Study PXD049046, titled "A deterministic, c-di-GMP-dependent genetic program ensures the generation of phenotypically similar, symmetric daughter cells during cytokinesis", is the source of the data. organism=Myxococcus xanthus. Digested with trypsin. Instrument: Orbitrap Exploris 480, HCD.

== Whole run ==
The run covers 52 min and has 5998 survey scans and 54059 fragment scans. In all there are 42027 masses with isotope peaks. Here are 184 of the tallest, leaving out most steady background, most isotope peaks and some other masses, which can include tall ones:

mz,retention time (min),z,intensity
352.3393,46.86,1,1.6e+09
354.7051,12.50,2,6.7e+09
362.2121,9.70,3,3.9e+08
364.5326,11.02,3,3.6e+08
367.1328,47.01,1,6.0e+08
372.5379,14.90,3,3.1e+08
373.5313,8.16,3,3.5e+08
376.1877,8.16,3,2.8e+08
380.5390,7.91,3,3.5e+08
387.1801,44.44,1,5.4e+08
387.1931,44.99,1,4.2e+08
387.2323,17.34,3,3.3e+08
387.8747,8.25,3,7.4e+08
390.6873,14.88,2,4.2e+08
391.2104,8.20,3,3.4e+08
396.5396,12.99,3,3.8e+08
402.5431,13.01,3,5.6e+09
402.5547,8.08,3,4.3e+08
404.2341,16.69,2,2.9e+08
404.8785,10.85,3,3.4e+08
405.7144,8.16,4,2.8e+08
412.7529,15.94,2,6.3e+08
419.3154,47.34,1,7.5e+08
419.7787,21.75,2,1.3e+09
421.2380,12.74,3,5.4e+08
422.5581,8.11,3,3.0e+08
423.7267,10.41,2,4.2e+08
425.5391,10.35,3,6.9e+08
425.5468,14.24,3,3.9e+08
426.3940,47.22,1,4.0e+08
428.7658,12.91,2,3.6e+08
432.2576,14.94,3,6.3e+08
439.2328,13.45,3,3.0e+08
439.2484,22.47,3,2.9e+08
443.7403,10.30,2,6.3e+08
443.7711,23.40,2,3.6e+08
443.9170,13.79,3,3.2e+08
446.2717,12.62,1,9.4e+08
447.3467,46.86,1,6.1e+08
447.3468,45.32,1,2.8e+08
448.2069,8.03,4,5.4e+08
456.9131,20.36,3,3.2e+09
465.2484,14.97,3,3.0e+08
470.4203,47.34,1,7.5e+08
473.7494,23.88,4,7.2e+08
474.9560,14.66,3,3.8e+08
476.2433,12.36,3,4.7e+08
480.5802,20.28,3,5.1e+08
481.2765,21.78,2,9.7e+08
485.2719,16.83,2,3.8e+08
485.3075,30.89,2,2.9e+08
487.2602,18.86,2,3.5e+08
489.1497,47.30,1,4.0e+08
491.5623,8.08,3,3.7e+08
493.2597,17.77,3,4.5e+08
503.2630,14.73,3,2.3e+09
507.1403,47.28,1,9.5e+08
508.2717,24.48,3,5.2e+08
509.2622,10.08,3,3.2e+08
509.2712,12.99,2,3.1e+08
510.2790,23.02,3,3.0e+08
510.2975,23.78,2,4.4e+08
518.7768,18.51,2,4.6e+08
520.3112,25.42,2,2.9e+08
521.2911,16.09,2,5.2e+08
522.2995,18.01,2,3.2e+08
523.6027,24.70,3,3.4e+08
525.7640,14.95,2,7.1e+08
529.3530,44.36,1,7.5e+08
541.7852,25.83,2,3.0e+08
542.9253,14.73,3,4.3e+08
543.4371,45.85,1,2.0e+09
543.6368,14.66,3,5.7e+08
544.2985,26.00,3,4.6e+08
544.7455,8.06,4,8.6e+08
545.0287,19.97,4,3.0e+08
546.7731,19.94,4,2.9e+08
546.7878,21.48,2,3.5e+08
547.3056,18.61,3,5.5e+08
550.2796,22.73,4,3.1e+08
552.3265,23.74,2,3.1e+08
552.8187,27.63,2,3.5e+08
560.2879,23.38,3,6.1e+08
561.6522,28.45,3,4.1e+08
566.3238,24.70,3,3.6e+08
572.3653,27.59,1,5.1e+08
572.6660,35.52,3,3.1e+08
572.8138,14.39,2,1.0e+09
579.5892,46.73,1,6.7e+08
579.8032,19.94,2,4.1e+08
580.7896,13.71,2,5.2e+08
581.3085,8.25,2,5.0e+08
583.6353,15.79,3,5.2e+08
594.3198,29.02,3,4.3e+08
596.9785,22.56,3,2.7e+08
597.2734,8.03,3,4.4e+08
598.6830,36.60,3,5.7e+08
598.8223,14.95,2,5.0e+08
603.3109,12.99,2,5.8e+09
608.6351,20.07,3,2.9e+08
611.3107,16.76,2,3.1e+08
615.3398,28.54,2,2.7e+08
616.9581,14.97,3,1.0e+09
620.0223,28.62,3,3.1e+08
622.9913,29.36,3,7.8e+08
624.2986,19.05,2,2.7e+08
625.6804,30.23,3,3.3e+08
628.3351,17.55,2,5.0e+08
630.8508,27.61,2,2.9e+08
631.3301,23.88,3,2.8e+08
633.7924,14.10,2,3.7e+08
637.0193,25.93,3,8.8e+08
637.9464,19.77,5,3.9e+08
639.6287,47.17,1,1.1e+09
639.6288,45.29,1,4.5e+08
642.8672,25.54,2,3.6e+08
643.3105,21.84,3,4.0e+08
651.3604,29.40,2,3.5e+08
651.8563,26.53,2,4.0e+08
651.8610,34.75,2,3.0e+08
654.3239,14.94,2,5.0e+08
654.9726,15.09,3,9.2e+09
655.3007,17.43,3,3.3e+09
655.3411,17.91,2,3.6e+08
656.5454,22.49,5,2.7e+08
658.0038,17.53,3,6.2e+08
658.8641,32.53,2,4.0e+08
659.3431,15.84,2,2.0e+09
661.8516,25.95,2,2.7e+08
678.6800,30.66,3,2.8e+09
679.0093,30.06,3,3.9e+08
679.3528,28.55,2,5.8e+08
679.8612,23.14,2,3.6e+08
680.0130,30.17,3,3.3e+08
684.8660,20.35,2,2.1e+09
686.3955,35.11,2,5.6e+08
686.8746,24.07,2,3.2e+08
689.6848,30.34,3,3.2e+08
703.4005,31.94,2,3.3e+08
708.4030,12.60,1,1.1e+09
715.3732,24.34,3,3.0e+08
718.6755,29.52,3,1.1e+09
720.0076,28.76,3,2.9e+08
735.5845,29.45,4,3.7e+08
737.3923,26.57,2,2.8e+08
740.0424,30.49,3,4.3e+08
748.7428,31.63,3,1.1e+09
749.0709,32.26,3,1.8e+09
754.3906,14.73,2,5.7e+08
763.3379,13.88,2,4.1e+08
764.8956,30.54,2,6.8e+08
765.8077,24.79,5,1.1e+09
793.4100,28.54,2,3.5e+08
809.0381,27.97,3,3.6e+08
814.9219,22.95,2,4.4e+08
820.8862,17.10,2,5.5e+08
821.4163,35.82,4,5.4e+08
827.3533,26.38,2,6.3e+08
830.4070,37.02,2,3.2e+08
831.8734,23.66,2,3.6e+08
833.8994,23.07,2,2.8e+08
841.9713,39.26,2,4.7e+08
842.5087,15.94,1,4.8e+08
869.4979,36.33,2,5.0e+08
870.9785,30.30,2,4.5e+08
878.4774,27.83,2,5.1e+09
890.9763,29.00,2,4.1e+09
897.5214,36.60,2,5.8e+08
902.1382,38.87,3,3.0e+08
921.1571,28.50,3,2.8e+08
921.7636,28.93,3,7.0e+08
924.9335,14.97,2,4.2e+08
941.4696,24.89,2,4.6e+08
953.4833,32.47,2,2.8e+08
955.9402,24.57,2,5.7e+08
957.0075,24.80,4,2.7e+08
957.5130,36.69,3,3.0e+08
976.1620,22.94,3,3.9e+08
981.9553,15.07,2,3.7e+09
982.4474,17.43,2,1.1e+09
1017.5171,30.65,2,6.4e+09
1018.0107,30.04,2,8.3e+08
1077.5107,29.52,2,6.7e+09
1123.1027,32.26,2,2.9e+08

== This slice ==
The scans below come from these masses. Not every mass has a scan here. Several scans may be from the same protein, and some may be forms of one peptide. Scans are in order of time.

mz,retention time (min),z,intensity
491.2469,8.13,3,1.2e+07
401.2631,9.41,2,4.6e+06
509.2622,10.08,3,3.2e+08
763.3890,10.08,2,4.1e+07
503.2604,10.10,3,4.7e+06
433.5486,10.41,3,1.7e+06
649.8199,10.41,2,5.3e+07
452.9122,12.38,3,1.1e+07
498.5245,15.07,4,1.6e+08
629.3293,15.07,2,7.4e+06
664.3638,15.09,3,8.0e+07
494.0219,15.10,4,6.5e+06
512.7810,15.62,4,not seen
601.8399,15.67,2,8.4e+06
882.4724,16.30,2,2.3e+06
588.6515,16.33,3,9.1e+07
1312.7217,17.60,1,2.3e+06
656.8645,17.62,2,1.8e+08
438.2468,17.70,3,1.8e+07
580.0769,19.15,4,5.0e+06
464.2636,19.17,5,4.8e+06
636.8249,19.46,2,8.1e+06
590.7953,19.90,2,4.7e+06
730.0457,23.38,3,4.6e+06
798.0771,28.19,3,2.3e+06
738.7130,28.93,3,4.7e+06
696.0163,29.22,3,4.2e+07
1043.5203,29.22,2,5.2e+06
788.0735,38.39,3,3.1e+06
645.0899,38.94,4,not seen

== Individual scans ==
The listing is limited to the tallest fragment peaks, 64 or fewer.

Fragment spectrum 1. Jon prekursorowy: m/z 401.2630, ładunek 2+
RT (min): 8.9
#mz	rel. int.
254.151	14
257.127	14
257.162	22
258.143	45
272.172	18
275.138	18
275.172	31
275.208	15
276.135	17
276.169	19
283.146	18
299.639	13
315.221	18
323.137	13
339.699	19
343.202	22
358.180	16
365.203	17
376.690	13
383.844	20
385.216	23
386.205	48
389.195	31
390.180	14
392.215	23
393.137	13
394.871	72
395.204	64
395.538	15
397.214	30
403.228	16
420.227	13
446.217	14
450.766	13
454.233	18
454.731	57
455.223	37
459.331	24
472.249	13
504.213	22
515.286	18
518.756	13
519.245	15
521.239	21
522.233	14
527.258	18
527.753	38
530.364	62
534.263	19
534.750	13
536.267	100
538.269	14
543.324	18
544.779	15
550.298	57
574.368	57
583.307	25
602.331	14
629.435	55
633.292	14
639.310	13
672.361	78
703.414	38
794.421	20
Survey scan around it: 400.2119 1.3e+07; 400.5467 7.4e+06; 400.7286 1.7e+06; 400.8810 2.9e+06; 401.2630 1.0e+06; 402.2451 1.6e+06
ID: ATVAALKK
Estimated confidence: highly likely, 90%
From: Dihydrolipoamide acetyltransferase component of pyruvate dehydrogenase complex (Q9X6X2)
Annotation:
254.151,b3-H2O
275.208,y2
315.221,y6++
343.202,b4
459.331,y4
530.364,y5
629.435,y6

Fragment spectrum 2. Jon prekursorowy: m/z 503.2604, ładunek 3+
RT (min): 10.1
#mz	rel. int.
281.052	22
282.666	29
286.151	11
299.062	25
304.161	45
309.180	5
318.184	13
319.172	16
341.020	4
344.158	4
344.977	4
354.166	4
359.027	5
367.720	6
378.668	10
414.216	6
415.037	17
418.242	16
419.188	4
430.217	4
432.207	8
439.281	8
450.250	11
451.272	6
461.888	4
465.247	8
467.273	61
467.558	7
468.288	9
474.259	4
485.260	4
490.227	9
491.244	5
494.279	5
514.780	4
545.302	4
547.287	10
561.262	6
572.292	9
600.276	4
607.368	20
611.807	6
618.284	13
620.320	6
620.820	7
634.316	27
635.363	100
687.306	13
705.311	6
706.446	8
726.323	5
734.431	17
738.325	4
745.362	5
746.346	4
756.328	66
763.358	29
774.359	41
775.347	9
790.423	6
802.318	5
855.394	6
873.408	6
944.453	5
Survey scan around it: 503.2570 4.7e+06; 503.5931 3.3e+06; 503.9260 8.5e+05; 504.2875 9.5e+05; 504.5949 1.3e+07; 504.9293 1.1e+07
ID: ARPAAPAVSS(-18.01)GAADER
Estimated confidence: more likely than not, 75%
Other candidates: ARPAAPAVS(-18.01)SGAADER - less likely, 15%
These differ only in where the modification sits.
From: Dihydrolipoamide acetyltransferase component of pyruvate dehydrogenase complex (Q9X6X2)
Annotation for the leading candidate:
282.666,b6++
286.151,y2-H2O
304.161,y2
309.180,b7-H2O++
318.184,b7++
344.158,y7++
367.720,b8++
378.668,y8-H2O++
419.188,y3
439.281,a5
450.250,b5-NH3
465.247,b11-H2O++
467.273,b5
474.259,b11++
490.227,y4
561.262,y5
600.276,y6-H2O
607.368,a7
618.284,y6
635.363,b7
687.306,y7
734.431,b8
756.328,y8-H2O
855.394,y9-H2O
873.408,y9
944.453,y10

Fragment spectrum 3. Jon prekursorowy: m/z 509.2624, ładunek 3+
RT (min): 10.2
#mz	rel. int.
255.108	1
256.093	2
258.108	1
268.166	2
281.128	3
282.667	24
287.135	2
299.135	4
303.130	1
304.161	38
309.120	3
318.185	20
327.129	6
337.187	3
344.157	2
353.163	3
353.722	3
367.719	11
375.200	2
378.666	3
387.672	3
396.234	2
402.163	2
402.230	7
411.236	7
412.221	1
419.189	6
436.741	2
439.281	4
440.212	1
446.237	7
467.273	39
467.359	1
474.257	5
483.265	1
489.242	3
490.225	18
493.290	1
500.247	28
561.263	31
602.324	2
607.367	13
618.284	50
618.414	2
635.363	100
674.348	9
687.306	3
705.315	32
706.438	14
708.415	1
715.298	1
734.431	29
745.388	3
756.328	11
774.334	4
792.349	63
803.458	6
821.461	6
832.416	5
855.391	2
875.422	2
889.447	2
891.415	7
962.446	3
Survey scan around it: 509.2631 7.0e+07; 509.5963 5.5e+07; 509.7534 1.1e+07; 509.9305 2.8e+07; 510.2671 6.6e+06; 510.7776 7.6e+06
ID: ARPAAPAVSSGAADER
Estimated confidence: almost certain, 99%
From: Dihydrolipoamide acetyltransferase component of pyruvate dehydrogenase complex (Q9X6X2)
Annotation:
268.166,internal-PAV
282.667,b6++
287.135,y2-NH3
303.130,internal-SSGA
304.161,y2
318.185,b7++
337.187,internal-PAAP
344.157,y7-H2O++
353.163,y7++
367.719,b8++
387.672,y8-H2O++
396.234,b4
402.163,y3-NH3
402.230,b9-H2O++
411.236,b9++
419.189,y3
439.281,a5
446.237,b10-NH3++
467.273,b5
474.257,b11-H2O++
483.265,b11++
490.225,y4
561.263,y5
607.367,a7
618.284,y6
635.363,b7
687.306,y7-H2O
705.315,y7
706.438,a8
734.431,b8
774.334,y8-H2O
792.349,y8
803.458,b9-H2O
821.461,b9
891.415,y9
962.446,y10
Probably co-isolated: AADSAIADGAR, 2+, precursor 509.25. Ions: b3 258.108, y5 489.242, y6 602.324, y9 875.422

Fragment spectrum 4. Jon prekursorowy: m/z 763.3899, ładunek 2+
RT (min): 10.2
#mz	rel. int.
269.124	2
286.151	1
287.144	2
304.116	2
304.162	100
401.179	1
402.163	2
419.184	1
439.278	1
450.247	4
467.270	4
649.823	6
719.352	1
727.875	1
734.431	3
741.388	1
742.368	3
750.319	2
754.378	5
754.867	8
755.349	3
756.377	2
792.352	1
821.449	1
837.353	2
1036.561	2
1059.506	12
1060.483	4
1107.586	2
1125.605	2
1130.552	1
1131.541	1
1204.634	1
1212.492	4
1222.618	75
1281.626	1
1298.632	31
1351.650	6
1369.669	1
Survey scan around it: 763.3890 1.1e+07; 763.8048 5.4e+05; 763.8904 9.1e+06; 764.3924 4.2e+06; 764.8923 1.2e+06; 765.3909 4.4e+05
The same neutral mass as scan 3, in a different charge state and at about the same time. Recurring here: that scan's b5, b8, b9, y2, y3 and y8.
ID: ARPAAPAVSSGAADER
Estimated confidence: almost certain, 99%
From: Dihydrolipoamide acetyltransferase component of pyruvate dehydrogenase complex (Q9X6X2)
Annotation:
286.151,y2-H2O
304.162,y2
401.179,y3-H2O
402.163,y3-NH3
419.184,y3
439.278,a5
450.247,b5-NH3
467.270,b5
649.823,y14++
719.352,y15-NH3++
727.875,y15++
734.431,b8
754.378,precursor-H2O++
754.867,precursor-NH3++
792.352,y8
821.449,b9
1036.561,b12
1059.506,y11
1107.586,b13
1130.552,y12
1222.618,b14
1281.626,y14-NH3
1298.632,y14
1351.650,b15

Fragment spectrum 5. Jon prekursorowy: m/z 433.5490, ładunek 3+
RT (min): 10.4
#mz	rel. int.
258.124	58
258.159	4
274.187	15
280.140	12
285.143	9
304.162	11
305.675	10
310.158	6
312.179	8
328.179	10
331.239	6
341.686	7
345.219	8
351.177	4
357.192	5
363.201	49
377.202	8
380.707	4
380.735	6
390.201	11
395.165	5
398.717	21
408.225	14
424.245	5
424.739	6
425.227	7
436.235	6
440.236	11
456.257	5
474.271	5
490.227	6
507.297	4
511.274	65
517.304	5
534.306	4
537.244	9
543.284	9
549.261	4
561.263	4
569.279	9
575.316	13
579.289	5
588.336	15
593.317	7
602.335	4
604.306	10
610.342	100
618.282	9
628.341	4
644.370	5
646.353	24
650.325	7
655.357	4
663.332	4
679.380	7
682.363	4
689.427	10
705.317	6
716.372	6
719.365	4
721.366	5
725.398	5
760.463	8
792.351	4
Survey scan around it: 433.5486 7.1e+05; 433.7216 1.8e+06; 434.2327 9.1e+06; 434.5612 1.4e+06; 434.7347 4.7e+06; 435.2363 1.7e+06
Compared with scan 4, this peptide measures about 227.14 Da lighter. The peaks in common include that scan's y2 and y8. Moved by the same mass: that scan's b8 to 507.297 (b6 here).
ID: PAAPAVSSGAADER
Estimated confidence: highly likely, 85%
From: Dihydrolipoamide acetyltransferase component of pyruvate dehydrogenase complex (Q9X6X2)
Annotation:
304.162,y2
408.225,b5
490.227,y4
507.297,b6
561.263,y5
618.282,y6
705.317,y7
792.351,y8

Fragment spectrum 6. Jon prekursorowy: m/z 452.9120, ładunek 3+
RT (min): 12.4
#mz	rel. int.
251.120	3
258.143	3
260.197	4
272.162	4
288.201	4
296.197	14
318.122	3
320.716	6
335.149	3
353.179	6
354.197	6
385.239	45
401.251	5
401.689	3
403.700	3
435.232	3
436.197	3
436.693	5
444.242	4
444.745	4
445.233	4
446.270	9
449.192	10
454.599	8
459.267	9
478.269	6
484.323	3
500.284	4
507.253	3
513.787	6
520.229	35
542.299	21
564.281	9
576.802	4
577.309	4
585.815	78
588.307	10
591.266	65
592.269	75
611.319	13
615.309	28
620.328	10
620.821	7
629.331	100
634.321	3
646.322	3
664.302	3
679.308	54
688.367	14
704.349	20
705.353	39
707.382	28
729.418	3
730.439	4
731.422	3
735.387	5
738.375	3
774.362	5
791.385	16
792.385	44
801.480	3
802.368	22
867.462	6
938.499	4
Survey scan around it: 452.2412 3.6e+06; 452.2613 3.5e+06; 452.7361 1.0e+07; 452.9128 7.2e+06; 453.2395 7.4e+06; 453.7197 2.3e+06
ID: VSSGAADERVPLR
Estimated confidence: almost certain, 99%
From: Dihydrolipoamide acetyltransferase component of pyruvate dehydrogenase complex (Q9X6X2)
Annotation:
288.201,y2
320.716,y5++
385.239,y6++
478.269,y8++
484.323,y4
513.787,y9++
542.299,y10++
585.815,y11++
620.328,y12-H2O++
620.821,y12-NH3++
629.331,y12++
867.462,y7-NH3
938.499,y8-NH3

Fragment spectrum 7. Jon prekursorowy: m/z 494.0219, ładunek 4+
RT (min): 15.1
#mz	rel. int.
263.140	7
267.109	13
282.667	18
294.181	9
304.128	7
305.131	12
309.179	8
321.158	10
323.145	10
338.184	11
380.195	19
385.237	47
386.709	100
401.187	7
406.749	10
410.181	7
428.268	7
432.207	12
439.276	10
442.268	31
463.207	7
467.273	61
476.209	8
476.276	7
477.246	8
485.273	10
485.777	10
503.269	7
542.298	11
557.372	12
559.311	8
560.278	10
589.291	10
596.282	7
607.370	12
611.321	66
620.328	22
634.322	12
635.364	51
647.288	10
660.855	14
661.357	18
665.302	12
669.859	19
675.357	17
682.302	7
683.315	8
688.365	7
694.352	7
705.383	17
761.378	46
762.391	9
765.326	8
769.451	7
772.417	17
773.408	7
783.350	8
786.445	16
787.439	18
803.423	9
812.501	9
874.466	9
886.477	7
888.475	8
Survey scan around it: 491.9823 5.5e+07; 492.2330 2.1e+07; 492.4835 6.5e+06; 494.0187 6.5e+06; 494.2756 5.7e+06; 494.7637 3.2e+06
ID: ARPAAPAVSS(-18.01)GAADERVPLR
Estimated confidence: less likely, 20%
Other candidates: ARPAAPAVS(-18.01)SGAADERVPLR - less likely, 20%
These differ only in where the modification sits.
From: Dihydrolipoamide acetyltransferase component of pyruvate dehydrogenase complex (Q9X6X2), if the peptide is right
Annotation for the leading candidate:
282.667,b6++
309.179,b7-H2O++
385.237,y6++
439.276,a5
467.273,b5
542.298,y10++
607.370,a7
611.321,y12-H2O++
620.328,y12++
635.364,b7
660.855,y13-H2O++
661.357,y13-H2O++ isotope
669.859,y13++
705.383,y14++

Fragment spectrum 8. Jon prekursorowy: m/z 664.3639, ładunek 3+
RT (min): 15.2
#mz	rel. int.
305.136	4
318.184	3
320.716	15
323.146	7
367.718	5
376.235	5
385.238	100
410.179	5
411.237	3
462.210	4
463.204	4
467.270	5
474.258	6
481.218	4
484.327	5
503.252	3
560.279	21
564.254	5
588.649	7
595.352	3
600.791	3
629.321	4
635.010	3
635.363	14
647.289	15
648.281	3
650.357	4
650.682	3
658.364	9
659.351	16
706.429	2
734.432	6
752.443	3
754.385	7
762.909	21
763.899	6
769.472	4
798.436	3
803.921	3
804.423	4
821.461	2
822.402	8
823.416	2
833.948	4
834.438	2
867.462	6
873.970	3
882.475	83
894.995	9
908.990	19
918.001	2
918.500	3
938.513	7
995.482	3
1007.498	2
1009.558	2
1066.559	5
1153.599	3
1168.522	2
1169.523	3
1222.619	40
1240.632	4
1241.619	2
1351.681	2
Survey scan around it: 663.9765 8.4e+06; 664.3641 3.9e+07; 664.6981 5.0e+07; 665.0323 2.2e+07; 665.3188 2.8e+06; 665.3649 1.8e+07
Relative to scan 3, the neutral mass is about 465.30 Da heavier. Shared peaks include scan 3's b5, b7, b7++, b8, b8++, b9 and b9++. Moved by the same mass: that scan's y2 to 769.472 (y6 here).
ID: ARPAAPAVSSGAADERVPLR
Estimated confidence: almost certain, 99%
From: Dihydrolipoamide acetyltransferase component of pyruvate dehydrogenase complex (Q9X6X2)
Annotation:
318.184,b7++
320.716,y5++
367.718,b8++
376.235,y6-H2O++
385.238,y6++
411.237,b9++
467.270,b5
474.258,b11-H2O++
484.327,y4
588.649,y18+++
629.321,y12++
635.363,b7
658.364,precursor-H2O+++
734.432,b8
752.443,y6-NH3
754.385,b16++
762.909,y15++
769.472,y6
798.436,y16++
803.921,b17++
804.423,b9-NH3
821.461,b9
833.948,y17++
867.462,y7-NH3
873.970,y18-NH3++
882.475,y18++
908.990,b19++
938.513,y8-NH3
1009.558,y9-NH3
1066.559,y10-NH3
1153.599,y11-NH3
1222.619,b14
1240.632,y12-NH3
1351.681,b15

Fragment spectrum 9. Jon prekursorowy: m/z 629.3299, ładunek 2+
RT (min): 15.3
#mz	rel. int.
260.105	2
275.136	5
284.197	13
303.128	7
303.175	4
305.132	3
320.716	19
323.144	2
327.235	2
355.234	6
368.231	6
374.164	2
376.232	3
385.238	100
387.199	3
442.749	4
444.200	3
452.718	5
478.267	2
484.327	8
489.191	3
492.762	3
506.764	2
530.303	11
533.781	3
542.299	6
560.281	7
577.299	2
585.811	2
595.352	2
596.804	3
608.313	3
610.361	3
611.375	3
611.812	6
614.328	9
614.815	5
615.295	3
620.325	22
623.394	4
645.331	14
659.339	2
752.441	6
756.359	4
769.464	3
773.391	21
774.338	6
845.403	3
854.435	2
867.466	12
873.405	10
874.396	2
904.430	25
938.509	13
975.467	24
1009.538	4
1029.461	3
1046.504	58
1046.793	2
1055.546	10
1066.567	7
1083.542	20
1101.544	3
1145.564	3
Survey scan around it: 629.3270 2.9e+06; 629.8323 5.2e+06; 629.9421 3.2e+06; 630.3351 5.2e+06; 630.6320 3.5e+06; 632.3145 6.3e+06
Relative to scan 6, this peptide measures about 99.07 Da lighter. Shared peaks include that scan's y4, y6++, y8++, y10++ and y11++.
ID: SSGAADERVPLR
Estimated confidence: almost certain, 99%
From: Dihydrolipoamide acetyltransferase component of pyruvate dehydrogenase complex (Q9X6X2)
Annotation:
275.136,a4
303.128,b4
368.231,y3-NH3
374.164,b5
376.232,y6-H2O++
385.238,y6++
442.749,y7++
478.267,y8++
484.327,y4
489.191,b6
533.781,y10-NH3++
542.299,y10++
577.299,y11-NH3++
585.811,y11++
620.325,precursor-H2O++
623.394,y5-NH3
752.441,y6-NH3
769.464,y6
774.338,b8
845.403,a9
867.466,y7-NH3
873.405,b9
938.509,y8-NH3
1009.538,y9-NH3
1055.546,a11
1066.567,y10-NH3
1083.542,b11

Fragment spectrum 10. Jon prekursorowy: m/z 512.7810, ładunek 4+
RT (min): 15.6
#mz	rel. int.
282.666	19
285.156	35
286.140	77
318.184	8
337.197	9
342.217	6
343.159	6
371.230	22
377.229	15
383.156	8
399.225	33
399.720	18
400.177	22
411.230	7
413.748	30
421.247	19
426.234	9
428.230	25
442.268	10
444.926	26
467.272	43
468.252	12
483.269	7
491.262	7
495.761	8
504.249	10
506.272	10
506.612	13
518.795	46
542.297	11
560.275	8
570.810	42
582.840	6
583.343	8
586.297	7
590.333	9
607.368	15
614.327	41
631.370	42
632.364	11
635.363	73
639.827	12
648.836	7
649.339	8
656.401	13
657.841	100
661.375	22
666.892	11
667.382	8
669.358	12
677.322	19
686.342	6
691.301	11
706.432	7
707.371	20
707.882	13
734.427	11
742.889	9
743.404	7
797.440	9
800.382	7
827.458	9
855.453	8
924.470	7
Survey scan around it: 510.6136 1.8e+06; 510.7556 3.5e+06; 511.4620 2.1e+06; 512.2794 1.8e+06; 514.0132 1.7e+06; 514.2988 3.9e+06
ID: ARPAAPAVSSGAADE(+57.02)RVPLR
Estimated confidence: less likely, 30%
From: Dihydrolipoamide acetyltransferase component of pyruvate dehydrogenase complex (Q9X6X2), if the peptide is right
Annotation:
282.666,b6++
318.184,b7++
411.230,b9++
413.748,y6++
467.272,b5
483.269,b11++
542.297,y9++
570.810,y10++
607.368,a7
614.327,y11++
635.363,b7
648.836,y12-H2O++
649.339,y12-H2O++ isotope
657.841,y12++
706.432,a8
707.371,y13++
734.427,b8
742.889,y14++

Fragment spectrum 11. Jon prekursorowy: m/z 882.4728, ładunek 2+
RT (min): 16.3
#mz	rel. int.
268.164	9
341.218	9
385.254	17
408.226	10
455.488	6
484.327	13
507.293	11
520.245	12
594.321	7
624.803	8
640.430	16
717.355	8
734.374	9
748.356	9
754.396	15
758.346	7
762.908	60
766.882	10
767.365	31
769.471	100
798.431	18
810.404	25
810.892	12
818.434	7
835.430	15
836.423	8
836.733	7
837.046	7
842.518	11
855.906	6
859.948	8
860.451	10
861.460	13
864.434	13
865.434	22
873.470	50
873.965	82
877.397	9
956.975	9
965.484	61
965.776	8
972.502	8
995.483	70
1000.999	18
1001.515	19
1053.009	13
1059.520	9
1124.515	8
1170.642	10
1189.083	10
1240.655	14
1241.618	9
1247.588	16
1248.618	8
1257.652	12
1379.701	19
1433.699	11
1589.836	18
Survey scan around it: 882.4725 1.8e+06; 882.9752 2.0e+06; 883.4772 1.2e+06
Compared with scan 8, the neutral mass is about 227.14 Da lighter. Recurring here: scan 8's y4, y6, y15++ and y16++. Moved by the same mass: that scan's b7 to 408.226 (b5 here), b8 to 507.293 (b6 here), b9 to 594.321 (b7 here), b14 to 995.483 (b12 here).
ID: PAAPAVSSGAADERVPLR
Estimated confidence: almost certain, 99%
From: Dihydrolipoamide acetyltransferase component of pyruvate dehydrogenase complex (Q9X6X2)
Annotation:
268.164,internal-PAV
385.254,y3
408.226,b5
484.327,y4
507.293,b6
594.321,b7
640.430,y5
754.396,y15-NH3++
762.908,y15++
769.471,y6
798.431,y16++
873.470,precursor-H2O++
873.965,precursor-NH3++
995.483,b12
1124.515,b13
1170.642,y11
1257.652,y12
1379.701,b15
1589.836,b17

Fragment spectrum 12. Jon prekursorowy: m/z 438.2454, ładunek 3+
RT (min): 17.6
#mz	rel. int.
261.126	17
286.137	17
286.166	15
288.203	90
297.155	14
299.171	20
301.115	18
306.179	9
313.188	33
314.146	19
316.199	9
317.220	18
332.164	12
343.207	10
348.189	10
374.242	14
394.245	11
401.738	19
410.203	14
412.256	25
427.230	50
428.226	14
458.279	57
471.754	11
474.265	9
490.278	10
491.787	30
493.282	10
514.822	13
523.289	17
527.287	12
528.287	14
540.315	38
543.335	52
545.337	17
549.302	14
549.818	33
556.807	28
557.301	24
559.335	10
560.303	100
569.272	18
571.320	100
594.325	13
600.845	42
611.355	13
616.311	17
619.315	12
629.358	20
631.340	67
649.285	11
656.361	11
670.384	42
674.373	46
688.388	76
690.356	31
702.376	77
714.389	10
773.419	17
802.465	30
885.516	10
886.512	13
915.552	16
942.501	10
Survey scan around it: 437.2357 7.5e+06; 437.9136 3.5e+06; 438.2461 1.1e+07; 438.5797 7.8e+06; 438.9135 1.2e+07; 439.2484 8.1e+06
ID: LNAQLAAAGENIK
Estimated confidence: almost certain, 99%
From: Dihydrolipoamide acetyltransferase component of pyruvate dehydrogenase complex (Q9X6X2)
Annotation:
299.171,b3
301.115,internal-GEN
313.188,internal-AQL
314.146,internal-NAQ
374.242,y3
410.203,b4-NH3
427.230,b4
523.289,b5-NH3
540.315,b5
560.303,y5
594.325,b6-NH3
611.355,b6
631.340,y6
702.376,y7
773.419,y8
886.512,y9

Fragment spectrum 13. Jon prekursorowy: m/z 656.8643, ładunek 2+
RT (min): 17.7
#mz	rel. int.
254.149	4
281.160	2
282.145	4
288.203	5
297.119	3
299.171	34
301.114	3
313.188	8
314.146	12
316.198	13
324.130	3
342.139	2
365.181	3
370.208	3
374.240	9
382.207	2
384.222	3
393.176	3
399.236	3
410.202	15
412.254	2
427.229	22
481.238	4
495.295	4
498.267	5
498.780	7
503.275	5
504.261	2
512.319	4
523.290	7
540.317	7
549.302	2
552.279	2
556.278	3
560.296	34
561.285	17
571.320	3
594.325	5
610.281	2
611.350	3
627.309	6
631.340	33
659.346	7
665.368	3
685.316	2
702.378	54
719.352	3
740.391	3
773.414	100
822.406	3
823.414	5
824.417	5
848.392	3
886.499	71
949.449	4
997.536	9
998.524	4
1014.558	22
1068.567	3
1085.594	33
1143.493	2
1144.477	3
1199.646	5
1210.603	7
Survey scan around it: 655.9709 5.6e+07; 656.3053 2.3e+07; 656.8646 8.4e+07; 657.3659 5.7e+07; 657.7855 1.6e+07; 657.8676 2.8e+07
The same neutral mass as scan 12, in a different charge state and at about the same time. Shared peaks include scan 12's b4, b5, b6, y3, y6, y7, y8 and y9.
ID: LNAQLAAAGENIK
Estimated confidence: almost certain, 99%
From: Dihydrolipoamide acetyltransferase component of pyruvate dehydrogenase complex (Q9X6X2)
Annotation:
281.160,b3-H2O
282.145,b3-NH3
299.171,b3
301.114,internal-GEN
313.188,internal-AQL
314.146,internal-NAQ
374.240,y3
384.222,internal-AQLA
399.236,a4
410.202,b4-NH3
427.229,b4
498.780,y10-H2O++
512.319,a5
523.290,b5-NH3
540.317,b5
594.325,b6-NH3
611.350,b6
631.340,y6
702.378,y7
773.414,y8
886.499,y9
997.536,y10-NH3
1014.558,y10
1068.567,y11-NH3
1085.594,y11
1199.646,y12

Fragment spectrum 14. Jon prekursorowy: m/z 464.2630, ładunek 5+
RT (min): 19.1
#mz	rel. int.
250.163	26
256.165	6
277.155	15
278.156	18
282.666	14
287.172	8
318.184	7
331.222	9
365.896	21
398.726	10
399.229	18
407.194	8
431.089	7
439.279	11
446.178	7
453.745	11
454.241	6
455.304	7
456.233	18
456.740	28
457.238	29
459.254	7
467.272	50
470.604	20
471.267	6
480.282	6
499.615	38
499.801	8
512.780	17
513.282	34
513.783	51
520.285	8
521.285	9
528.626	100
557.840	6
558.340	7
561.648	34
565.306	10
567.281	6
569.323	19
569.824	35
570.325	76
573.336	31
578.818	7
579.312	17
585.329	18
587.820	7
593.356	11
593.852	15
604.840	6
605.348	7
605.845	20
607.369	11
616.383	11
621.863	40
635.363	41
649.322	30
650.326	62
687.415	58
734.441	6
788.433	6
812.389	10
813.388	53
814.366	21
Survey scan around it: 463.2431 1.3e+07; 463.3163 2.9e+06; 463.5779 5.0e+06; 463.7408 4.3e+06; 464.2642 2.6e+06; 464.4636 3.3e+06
Relative to scan 8, the neutral mass is about 326.21 Da heavier. Shared peaks include that scan's b5, b7 and b7++.
ID: ARPAAPAVSSGAADERVPLRGLR
Estimated confidence: highly likely, 90%
From: Dihydrolipoamide acetyltransferase component of pyruvate dehydrogenase complex (Q9X6X2)
Annotation:
282.666,b6++
318.184,b7++
365.896,y9+++
439.279,a5
467.272,b5
470.604,y13+++
499.615,y14+++
528.626,y15+++
561.648,y16+++
585.329,y17+++
607.369,a7
635.363,b7

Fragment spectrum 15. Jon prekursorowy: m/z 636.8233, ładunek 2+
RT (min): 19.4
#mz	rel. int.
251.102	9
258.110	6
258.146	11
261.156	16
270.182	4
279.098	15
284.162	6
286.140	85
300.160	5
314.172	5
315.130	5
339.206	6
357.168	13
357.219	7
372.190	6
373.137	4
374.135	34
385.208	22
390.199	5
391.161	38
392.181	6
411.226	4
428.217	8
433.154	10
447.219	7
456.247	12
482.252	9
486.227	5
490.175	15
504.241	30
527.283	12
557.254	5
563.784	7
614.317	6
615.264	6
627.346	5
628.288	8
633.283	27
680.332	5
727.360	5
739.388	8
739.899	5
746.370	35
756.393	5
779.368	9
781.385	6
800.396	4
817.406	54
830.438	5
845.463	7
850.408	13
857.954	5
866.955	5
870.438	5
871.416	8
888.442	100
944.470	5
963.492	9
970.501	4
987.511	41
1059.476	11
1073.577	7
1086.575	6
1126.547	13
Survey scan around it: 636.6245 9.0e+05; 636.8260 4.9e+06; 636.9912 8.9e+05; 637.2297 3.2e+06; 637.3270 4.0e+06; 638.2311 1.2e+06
ID: ADVVAALEGGEKN
Estimated confidence: almost certain, 99%
From: Dihydrolipoamide acetyltransferase component of pyruvate dehydrogenase complex (Q9X6X2)
Annotation:
258.146,a3
261.156,y2
270.182,internal-VVA
286.140,b3
314.172,internal-DVV
372.190,y3-H2O
373.137,internal-EGGE
385.208,b4
390.199,y3
447.219,y4
456.247,b5
486.227,y5-H2O
504.241,y5
527.283,b6
633.283,y6
746.370,y7
817.406,y8
870.438,y9-H2O
871.416,y9-NH3
888.442,y9
987.511,y10
1086.575,y11

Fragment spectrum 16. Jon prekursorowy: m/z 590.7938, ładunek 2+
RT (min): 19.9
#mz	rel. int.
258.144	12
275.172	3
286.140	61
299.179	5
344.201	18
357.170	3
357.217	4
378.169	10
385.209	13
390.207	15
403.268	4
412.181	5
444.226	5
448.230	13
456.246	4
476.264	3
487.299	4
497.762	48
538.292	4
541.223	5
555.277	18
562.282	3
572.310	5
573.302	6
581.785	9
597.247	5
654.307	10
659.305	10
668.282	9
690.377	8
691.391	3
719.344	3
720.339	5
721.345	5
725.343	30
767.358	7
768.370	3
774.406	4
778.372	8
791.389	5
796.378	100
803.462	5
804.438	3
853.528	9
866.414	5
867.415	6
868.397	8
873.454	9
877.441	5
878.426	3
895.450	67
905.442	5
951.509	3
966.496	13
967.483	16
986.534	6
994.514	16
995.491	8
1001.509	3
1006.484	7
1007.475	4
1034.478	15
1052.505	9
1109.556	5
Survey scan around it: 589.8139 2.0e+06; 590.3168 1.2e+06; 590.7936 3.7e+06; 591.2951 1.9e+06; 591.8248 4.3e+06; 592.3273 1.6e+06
Relative to scan 15, this peptide measures about 92.06 Da lighter. The peaks in common include scan 15's b3, b4 and b5. Moved by the same mass: scan 15's y6 to 541.223 (y5 here), y7 to 654.307 (y6 here), y8 to 725.343 (y7 here), y9 to 796.378 (y8 here), y10 to 895.450 (y9 here).
ID: ADVVAALEGGEK, carrying a sodium ion in place of a proton (+21.982 Da) at an undetermined site
Estimated confidence: highly likely, 90%
From: Dihydrolipoamide acetyltransferase component of pyruvate dehydrogenase complex (Q9X6X2)
Annotation:
258.144,a3
286.140,b3
385.209,b4
448.230,y9++
456.246,b5
497.762,y10++
541.223,y5
555.277,y11++
581.785,precursor-H2O++
654.307,y6
725.343,y7
778.372,y8-H2O
791.389,b8
796.378,y8
877.441,y9-H2O
878.426,y9-NH3
895.450,y9
905.442,b10
994.514,y10
1006.484,a11
1034.478,b11
1109.556,y11

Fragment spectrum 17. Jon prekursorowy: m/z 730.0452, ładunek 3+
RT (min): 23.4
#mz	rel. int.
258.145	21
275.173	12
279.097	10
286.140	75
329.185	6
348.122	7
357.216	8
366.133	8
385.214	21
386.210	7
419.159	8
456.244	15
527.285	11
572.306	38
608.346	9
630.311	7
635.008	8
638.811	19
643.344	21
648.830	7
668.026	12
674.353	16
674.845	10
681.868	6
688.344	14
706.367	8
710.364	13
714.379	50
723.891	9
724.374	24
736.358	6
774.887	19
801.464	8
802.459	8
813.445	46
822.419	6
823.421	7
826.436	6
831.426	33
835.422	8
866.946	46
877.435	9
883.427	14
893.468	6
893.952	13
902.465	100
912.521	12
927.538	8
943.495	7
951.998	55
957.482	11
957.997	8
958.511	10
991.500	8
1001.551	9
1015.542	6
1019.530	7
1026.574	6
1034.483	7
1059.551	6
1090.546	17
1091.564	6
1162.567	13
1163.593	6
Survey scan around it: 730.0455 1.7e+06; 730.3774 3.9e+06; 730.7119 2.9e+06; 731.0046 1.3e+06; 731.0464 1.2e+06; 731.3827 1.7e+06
Relative to scan 16, the neutral mass is about 1007.54 Da heavier. Shared peaks include that scan's b3, b4, b5 and b11. Shifted by that mass, divided by the ion's charge: that scan's y9++ to 951.998 (y19++ here), y10++ to 1001.551 (y20++ here).
ID: ADVVAALEGGEKNVVAAPAEQK + a sodium ion in place of a proton (+21.982 Da) (site open)
Estimated confidence: highly likely, 90%
From: Dihydrolipoamide acetyltransferase component of pyruvate dehydrogenase complex (Q9X6X2)
Annotation:
258.145,a3
275.173,y2
286.140,b3
357.216,a4
385.214,b4
386.210,y3-H2O
456.244,b5
527.285,b6
572.306,y5
638.811,b13++
643.344,y6
668.026,y20+++
688.344,b14++
706.367,y21+++
710.364,y14++
714.379,y7
724.374,precursor-NH3+++
774.887,y15++
813.445,y8
822.419,y16-H2O++
826.436,b9
831.426,y16++
866.946,y17++
893.468,y18-H2O++
893.952,y18-NH3++
902.465,y18++
912.521,y9
943.495,y19-NH3++
951.998,y19++
957.482,b20++
1001.551,y20++
1026.574,y10
1034.483,b11
1162.567,b12

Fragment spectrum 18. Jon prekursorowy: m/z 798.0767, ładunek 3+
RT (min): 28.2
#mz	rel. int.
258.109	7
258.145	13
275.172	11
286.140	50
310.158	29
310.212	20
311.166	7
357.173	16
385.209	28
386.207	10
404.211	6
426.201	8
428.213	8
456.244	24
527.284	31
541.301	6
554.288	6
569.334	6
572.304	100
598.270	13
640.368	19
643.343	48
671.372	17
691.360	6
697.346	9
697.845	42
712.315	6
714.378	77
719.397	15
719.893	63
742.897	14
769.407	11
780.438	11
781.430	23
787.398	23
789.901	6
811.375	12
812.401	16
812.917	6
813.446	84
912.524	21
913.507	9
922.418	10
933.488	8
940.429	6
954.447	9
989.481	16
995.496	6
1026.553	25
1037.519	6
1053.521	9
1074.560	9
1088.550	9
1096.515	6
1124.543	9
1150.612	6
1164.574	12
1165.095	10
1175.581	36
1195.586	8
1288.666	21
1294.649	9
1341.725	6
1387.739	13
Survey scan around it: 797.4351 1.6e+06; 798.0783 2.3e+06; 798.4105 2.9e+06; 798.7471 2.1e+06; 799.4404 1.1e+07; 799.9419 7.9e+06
Relative to scan 17, this peptide measures about 204.09 Da heavier. Shared peaks include that scan's b6, y2, y5, y6, y7, y8, y9 and y10. Shifted by that mass, divided by the ion's charge: scan 17's y14++ to 812.401, y16++ to 933.488.
ID: ADVVAALEGGEK(+226.08)NVVAAPAEQK
Estimated confidence: highly likely, 90%
From: Dihydrolipoamide acetyltransferase component of pyruvate dehydrogenase complex (Q9X6X2)
Annotation:
258.109,internal-EQ
258.145,a3
275.172,y2
286.140,b3
385.209,b4
386.207,y3-H2O
404.211,y3
426.201,internal-PAEQ
456.244,b5
527.284,b6
554.288,y5-H2O
572.304,y5
640.368,b7
643.343,y6
697.346,y7-NH3
714.378,y7
769.407,b8
812.401,y14++
813.446,y8
912.524,y9
933.488,y16++
995.496,y18-H2O++
1026.553,y10

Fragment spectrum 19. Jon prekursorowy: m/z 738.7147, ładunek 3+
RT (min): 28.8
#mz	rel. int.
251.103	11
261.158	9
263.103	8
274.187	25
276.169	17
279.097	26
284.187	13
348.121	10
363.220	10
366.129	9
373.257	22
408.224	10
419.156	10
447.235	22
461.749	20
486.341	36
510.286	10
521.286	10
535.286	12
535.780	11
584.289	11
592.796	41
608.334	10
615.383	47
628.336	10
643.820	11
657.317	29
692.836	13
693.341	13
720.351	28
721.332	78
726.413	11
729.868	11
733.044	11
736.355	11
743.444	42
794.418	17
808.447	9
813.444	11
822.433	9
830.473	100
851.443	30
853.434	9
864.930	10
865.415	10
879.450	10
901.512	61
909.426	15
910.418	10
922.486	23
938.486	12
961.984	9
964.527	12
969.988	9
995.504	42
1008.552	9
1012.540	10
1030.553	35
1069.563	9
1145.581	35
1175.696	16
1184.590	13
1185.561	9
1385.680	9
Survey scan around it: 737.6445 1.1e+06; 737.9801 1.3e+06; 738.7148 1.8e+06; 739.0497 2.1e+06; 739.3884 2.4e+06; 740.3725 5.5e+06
ID: KFPHLNANFDEASQELVVR
Estimated confidence: almost certain, 99%
From: Dihydrolipoamide acetyltransferase component of pyruvate dehydrogenase complex (Q9X6X2)
Annotation:
263.103,internal-FD
274.187,y2
276.169,b2
363.220,y6-H2O++
373.257,y3
461.749,b8++
486.341,y4
510.286,b4
535.286,b9++
584.289,b10-NH3++
592.796,b10++
615.383,y5
657.317,b11++
692.836,b12++
693.341,b12++ isotope
726.413,y6-NH3
733.044,precursor-NH3+++
736.355,b13++
743.444,y6
808.447,b7
813.444,y7-NH3
830.473,y7
901.512,y8
922.486,b8
961.984,b17-H2O++
969.988,y17++
1012.540,y9-H2O
1030.553,y9
1069.563,b9
1145.581,y10
1184.590,b10

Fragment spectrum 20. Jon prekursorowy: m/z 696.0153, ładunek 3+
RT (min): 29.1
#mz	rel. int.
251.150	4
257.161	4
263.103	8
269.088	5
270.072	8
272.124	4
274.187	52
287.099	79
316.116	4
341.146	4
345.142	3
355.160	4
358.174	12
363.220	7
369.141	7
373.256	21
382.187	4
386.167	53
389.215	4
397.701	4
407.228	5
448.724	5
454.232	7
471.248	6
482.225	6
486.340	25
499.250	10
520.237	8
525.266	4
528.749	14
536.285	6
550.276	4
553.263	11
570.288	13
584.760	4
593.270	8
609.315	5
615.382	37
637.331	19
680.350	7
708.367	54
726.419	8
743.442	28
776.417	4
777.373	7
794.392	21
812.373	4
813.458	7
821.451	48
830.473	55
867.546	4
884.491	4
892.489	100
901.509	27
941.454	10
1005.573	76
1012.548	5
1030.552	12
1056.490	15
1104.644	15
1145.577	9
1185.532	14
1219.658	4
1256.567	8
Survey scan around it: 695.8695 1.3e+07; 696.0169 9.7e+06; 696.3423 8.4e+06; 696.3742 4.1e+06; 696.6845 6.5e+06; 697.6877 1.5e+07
Relative to scan 19, this peptide measures about 128.10 Da lighter. The peaks in common include scan 19's y3, y4, y5, y6, y7, y8, y9 and y10. Shifted by that mass, divided by the ion's charge: that scan's b4 to 382.187 (b3 here), b7 to 680.350 (b6 here), b8 to 794.392 (b7 here), b8++ to 397.701 (b7++ here), b9 to 941.454 (b8 here).
ID: FPHLNANFDEASQELVVR
Estimated confidence: almost certain, 99%
From: Dihydrolipoamide acetyltransferase component of pyruvate dehydrogenase complex (Q9X6X2)
Annotation:
251.150,internal-HL
257.161,y2-NH3
263.103,internal-FD
274.187,y2
316.116,internal-DEA
345.142,internal-SQE
363.220,y6-H2O++
373.256,y3
382.187,b3
397.701,b7++
407.228,y7-NH3++
486.340,y4
520.237,b9-NH3++
528.749,b9++
584.760,b10-NH3++
593.270,b10++
609.315,b5
615.382,y5
680.350,b6
726.419,y6-NH3
743.442,y6
777.373,b7-NH3
794.392,b7
830.473,y7
884.491,y8-NH3
901.509,y8
941.454,b8
1012.548,y9-H2O
1030.552,y9
1056.490,b9
1145.577,y10
1185.532,b10
1256.567,b11
Probably co-isolated: NGDVIAIATFDVR, 2+, precursor 695.87. Ions: b3 287.099, b4 386.167, y3 389.215, b5 499.250, y4 536.285, b6 570.288, y5 637.331, y6 708.367, y7 821.451, y8 892.489, y9 1005.573, y10 1104.644

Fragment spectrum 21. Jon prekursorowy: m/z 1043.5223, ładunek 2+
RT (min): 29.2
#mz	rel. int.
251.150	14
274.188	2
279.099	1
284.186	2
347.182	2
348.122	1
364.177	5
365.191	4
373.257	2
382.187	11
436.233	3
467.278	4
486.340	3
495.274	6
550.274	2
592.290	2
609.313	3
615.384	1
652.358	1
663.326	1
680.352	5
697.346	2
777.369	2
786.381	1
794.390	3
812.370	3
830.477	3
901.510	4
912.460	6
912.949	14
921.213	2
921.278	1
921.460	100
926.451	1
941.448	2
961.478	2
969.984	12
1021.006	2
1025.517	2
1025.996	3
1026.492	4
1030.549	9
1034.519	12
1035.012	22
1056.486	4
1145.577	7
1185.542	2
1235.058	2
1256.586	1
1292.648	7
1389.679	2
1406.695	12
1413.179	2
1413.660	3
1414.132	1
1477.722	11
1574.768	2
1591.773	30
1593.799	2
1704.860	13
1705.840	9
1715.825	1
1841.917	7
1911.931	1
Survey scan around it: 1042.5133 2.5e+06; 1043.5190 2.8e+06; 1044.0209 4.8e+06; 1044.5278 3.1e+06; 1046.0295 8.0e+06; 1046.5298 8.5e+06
Same neutral mass as scan 20, in a different charge state and at about the same time. Shared peaks include scan 20's y2, y3, y4, y5, y7, y8, y9 and y10.
ID: FPHLNANFDEASQELVVR
Estimated confidence: almost certain, 99%
From: Dihydrolipoamide acetyltransferase component of pyruvate dehydrogenase complex (Q9X6X2)
Annotation:
251.150,internal-HL
274.188,y2
364.177,b3-H2O
365.191,internal-HLN
373.257,y3
382.187,b3
436.233,internal-HLNA
467.278,a4
486.340,y4
495.274,b4
592.290,b5-NH3
609.313,b5
615.384,y5
652.358,a6
663.326,b6-NH3
680.352,b6
777.369,b7-NH3
794.390,b7
830.477,y7
901.510,y8
912.460,y16-H2O++
912.949,y16-NH3++
921.460,y16++
941.448,b8
961.478,y17-NH3++
969.984,y17++
1030.549,y9
1034.519,precursor-H2O++
1035.012,precursor-NH3++
1056.486,b9
1145.577,y10
1185.542,b10
1256.586,b11
1292.648,y11
1389.679,y12-NH3
1406.695,y12
1477.722,y13
1574.768,y14-NH3
1591.773,y14
1704.860,y15
1841.917,y16
1911.931,b17

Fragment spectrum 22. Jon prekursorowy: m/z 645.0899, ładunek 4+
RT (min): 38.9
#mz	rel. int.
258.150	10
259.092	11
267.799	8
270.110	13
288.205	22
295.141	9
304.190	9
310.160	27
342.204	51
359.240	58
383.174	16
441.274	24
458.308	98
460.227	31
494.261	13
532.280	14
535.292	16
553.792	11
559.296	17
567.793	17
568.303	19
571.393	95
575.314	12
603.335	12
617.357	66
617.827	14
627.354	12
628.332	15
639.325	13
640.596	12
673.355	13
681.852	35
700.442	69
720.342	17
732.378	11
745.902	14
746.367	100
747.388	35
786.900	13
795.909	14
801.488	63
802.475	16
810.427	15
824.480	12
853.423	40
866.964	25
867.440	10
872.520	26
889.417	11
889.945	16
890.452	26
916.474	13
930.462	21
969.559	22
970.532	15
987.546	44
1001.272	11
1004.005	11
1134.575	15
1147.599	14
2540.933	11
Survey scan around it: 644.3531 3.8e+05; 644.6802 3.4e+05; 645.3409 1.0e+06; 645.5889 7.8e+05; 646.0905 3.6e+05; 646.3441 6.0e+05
ID: SKFTAPHFAFVEEVDATELVALR
Estimated confidence: almost certain, 99%
From: Dihydrolipoamide acetyltransferase component of pyruvate dehydrogenase complex (Q9X6X2)
Annotation:
259.092,internal-EE
288.205,y2
342.204,y6-NH3++
359.240,y3
441.274,y4-NH3
458.308,y4
494.261,b9++
535.292,b5
567.793,b10++
571.393,y5
640.596,precursor-H2O++++
681.852,b12++
700.442,y6
746.367,b13++
786.900,b14-H2O++
795.909,b14++
801.488,y7
853.423,b15++
872.520,y8
916.474,b8
930.462,b17-H2O++
969.559,y9-H2O
970.532,y9-NH3
987.546,y9
1134.575,b10

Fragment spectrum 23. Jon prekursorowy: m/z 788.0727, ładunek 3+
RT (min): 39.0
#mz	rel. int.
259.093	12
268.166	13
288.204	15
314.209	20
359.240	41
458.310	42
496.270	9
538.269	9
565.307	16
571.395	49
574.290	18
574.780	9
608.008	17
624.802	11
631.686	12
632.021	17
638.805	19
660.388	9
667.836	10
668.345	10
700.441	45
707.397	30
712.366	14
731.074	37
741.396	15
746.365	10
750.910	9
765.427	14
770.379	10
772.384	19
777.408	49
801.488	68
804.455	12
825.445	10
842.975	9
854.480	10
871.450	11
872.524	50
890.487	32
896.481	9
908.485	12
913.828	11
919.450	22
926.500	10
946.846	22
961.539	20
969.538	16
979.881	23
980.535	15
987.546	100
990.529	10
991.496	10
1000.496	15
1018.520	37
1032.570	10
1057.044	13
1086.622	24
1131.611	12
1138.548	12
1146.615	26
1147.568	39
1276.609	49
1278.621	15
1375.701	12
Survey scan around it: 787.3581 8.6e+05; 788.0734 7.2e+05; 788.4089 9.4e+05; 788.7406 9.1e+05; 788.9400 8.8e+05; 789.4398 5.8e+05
Compared with scan 22, this peptide measures about 215.13 Da lighter. Shared peaks include scan 22's y2, y3, y4, y5, y6, y7, y8 and y9. Shifted by that mass, divided by the ion's charge: that scan's b10 to 919.450 (b8 here), b12++ to 574.290 (b10++ here), b13++ to 638.805 (b11++ here).
ID: FTAPHFAFVEEVDATELVALR
Estimated confidence: almost certain, 99%
From: Dihydrolipoamide acetyltransferase component of pyruvate dehydrogenase complex (Q9X6X2)
Annotation:
259.093,internal-EE
288.204,y2
359.240,y3
458.310,y4
571.395,y5
574.290,b10++
638.805,b11++
700.441,y6
772.384,b7
801.488,y7
872.524,y8
919.450,b8
969.538,y9-H2O
987.546,y9
990.529,a9
1000.496,b9-H2O
1018.520,b9
1086.622,y10
1147.568,b10
1276.609,b11

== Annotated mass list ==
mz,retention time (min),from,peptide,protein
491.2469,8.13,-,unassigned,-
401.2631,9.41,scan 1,ATVAALKK,Dihydrolipoamide acetyltransferase component of pyruvate dehydrogenase complex (Q9X6X2)
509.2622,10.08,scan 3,ARPAAPAVSSGAADER,Dihydrolipoamide acetyltransferase component of pyruvate dehydrogenase complex (Q9X6X2)
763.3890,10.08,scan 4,ARPAAPAVSSGAADER,Dihydrolipoamide acetyltransferase component of pyruvate dehydrogenase complex (Q9X6X2)
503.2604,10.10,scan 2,ARPAAPAVSS(-18.01)GAADER (site uncertain),Dihydrolipoamide acetyltransferase component of pyruvate dehydrogenase complex (Q9X6X2)
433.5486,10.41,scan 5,PAAPAVSSGAADER,Dihydrolipoamide acetyltransferase component of pyruvate dehydrogenase complex (Q9X6X2)
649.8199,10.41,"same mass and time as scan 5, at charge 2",PAAPAVSSGAADER,Dihydrolipoamide acetyltransferase component of pyruvate dehydrogenase complex (Q9X6X2)
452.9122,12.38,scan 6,VSSGAADERVPLR,Dihydrolipoamide acetyltransferase component of pyruvate dehydrogenase complex (Q9X6X2)
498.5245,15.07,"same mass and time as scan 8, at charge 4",ARPAAPAVSSGAADERVPLR,Dihydrolipoamide acetyltransferase component of pyruvate dehydrogenase complex (Q9X6X2)
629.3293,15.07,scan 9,SSGAADERVPLR,Dihydrolipoamide acetyltransferase component of pyruvate dehydrogenase complex (Q9X6X2)
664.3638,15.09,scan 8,ARPAAPAVSSGAADERVPLR,Dihydrolipoamide acetyltransferase component of pyruvate dehydrogenase complex (Q9X6X2)
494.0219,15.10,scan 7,ARPAAPAVSS(-18.01)GAADERVPLR (only a guess),"Dihydrolipoamide acetyltransferase component of pyruvate dehydrogenase complex (Q9X6X2), if the peptide is right"
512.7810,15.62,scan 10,ARPAAPAVSSGAADE(+57.02)RVPLR (only a guess),"Dihydrolipoamide acetyltransferase component of pyruvate dehydrogenase complex (Q9X6X2), if the peptide is right"
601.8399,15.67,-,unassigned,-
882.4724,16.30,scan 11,PAAPAVSSGAADERVPLR,Dihydrolipoamide acetyltransferase component of pyruvate dehydrogenase complex (Q9X6X2)
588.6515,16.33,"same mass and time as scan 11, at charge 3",PAAPAVSSGAADERVPLR,Dihydrolipoamide acetyltransferase component of pyruvate dehydrogenase complex (Q9X6X2)
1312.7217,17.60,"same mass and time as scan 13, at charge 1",LNAQLAAAGENIK,Dihydrolipoamide acetyltransferase component of pyruvate dehydrogenase complex (Q9X6X2)
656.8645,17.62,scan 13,LNAQLAAAGENIK,Dihydrolipoamide acetyltransferase component of pyruvate dehydrogenase complex (Q9X6X2)
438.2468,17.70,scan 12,LNAQLAAAGENIK,Dihydrolipoamide acetyltransferase component of pyruvate dehydrogenase complex (Q9X6X2)
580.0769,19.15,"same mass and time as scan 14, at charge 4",ARPAAPAVSSGAADERVPLRGLR,Dihydrolipoamide acetyltransferase component of pyruvate dehydrogenase complex (Q9X6X2)
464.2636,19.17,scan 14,ARPAAPAVSSGAADERVPLRGLR,Dihydrolipoamide acetyltransferase component of pyruvate dehydrogenase complex (Q9X6X2)
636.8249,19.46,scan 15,ADVVAALEGGEKN,Dihydrolipoamide acetyltransferase component of pyruvate dehydrogenase complex (Q9X6X2)
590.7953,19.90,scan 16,"ADVVAALEGGEK, carrying a sodium ion in place of a proton (+21.982 Da) at an undetermined site",Dihydrolipoamide acetyltransferase component of pyruvate dehydrogenase complex (Q9X6X2)
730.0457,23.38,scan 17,"ADVVAALEGGEKNVVAAPAEQK and a sodium ion in place of a proton (+21.982 Da), position not fixed by the fragments",Dihydrolipoamide acetyltransferase component of pyruvate dehydrogenase complex (Q9X6X2)
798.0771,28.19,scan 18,ADVVAALEGGEK(+226.08)NVVAAPAEQK,Dihydrolipoamide acetyltransferase component of pyruvate dehydrogenase complex (Q9X6X2)
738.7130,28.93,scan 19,KFPHLNANFDEASQELVVR,Dihydrolipoamide acetyltransferase component of pyruvate dehydrogenase complex (Q9X6X2)
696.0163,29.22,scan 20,FPHLNANFDEASQELVVR,Dihydrolipoamide acetyltransferase component of pyruvate dehydrogenase complex (Q9X6X2)
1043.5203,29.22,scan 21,FPHLNANFDEASQELVVR,Dihydrolipoamide acetyltransferase component of pyruvate dehydrogenase complex (Q9X6X2)
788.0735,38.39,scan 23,FTAPHFAFVEEVDATELVALR,Dihydrolipoamide acetyltransferase component of pyruvate dehydrogenase complex (Q9X6X2)
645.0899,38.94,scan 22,SKFTAPHFAFVEEVDATELVALR,Dihydrolipoamide acetyltransferase component of pyruvate dehydrogenase complex (Q9X6X2)

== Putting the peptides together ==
- Scans 1, 2, 3, 4, 5, 6, 8, 9, 11, 12, 13, 14, 15, 16, 17, 18, 19, 20, 21, 22 and 23: 16 peptides of Dihydrolipoamide acetyltransferase component of pyruvate dehydrogenase complex (Q9X6X2). These scans cover residues 148-192, 202-224, 227-239 and 249-274 of its 416 residues. Scans 7 and 10 may belong here too.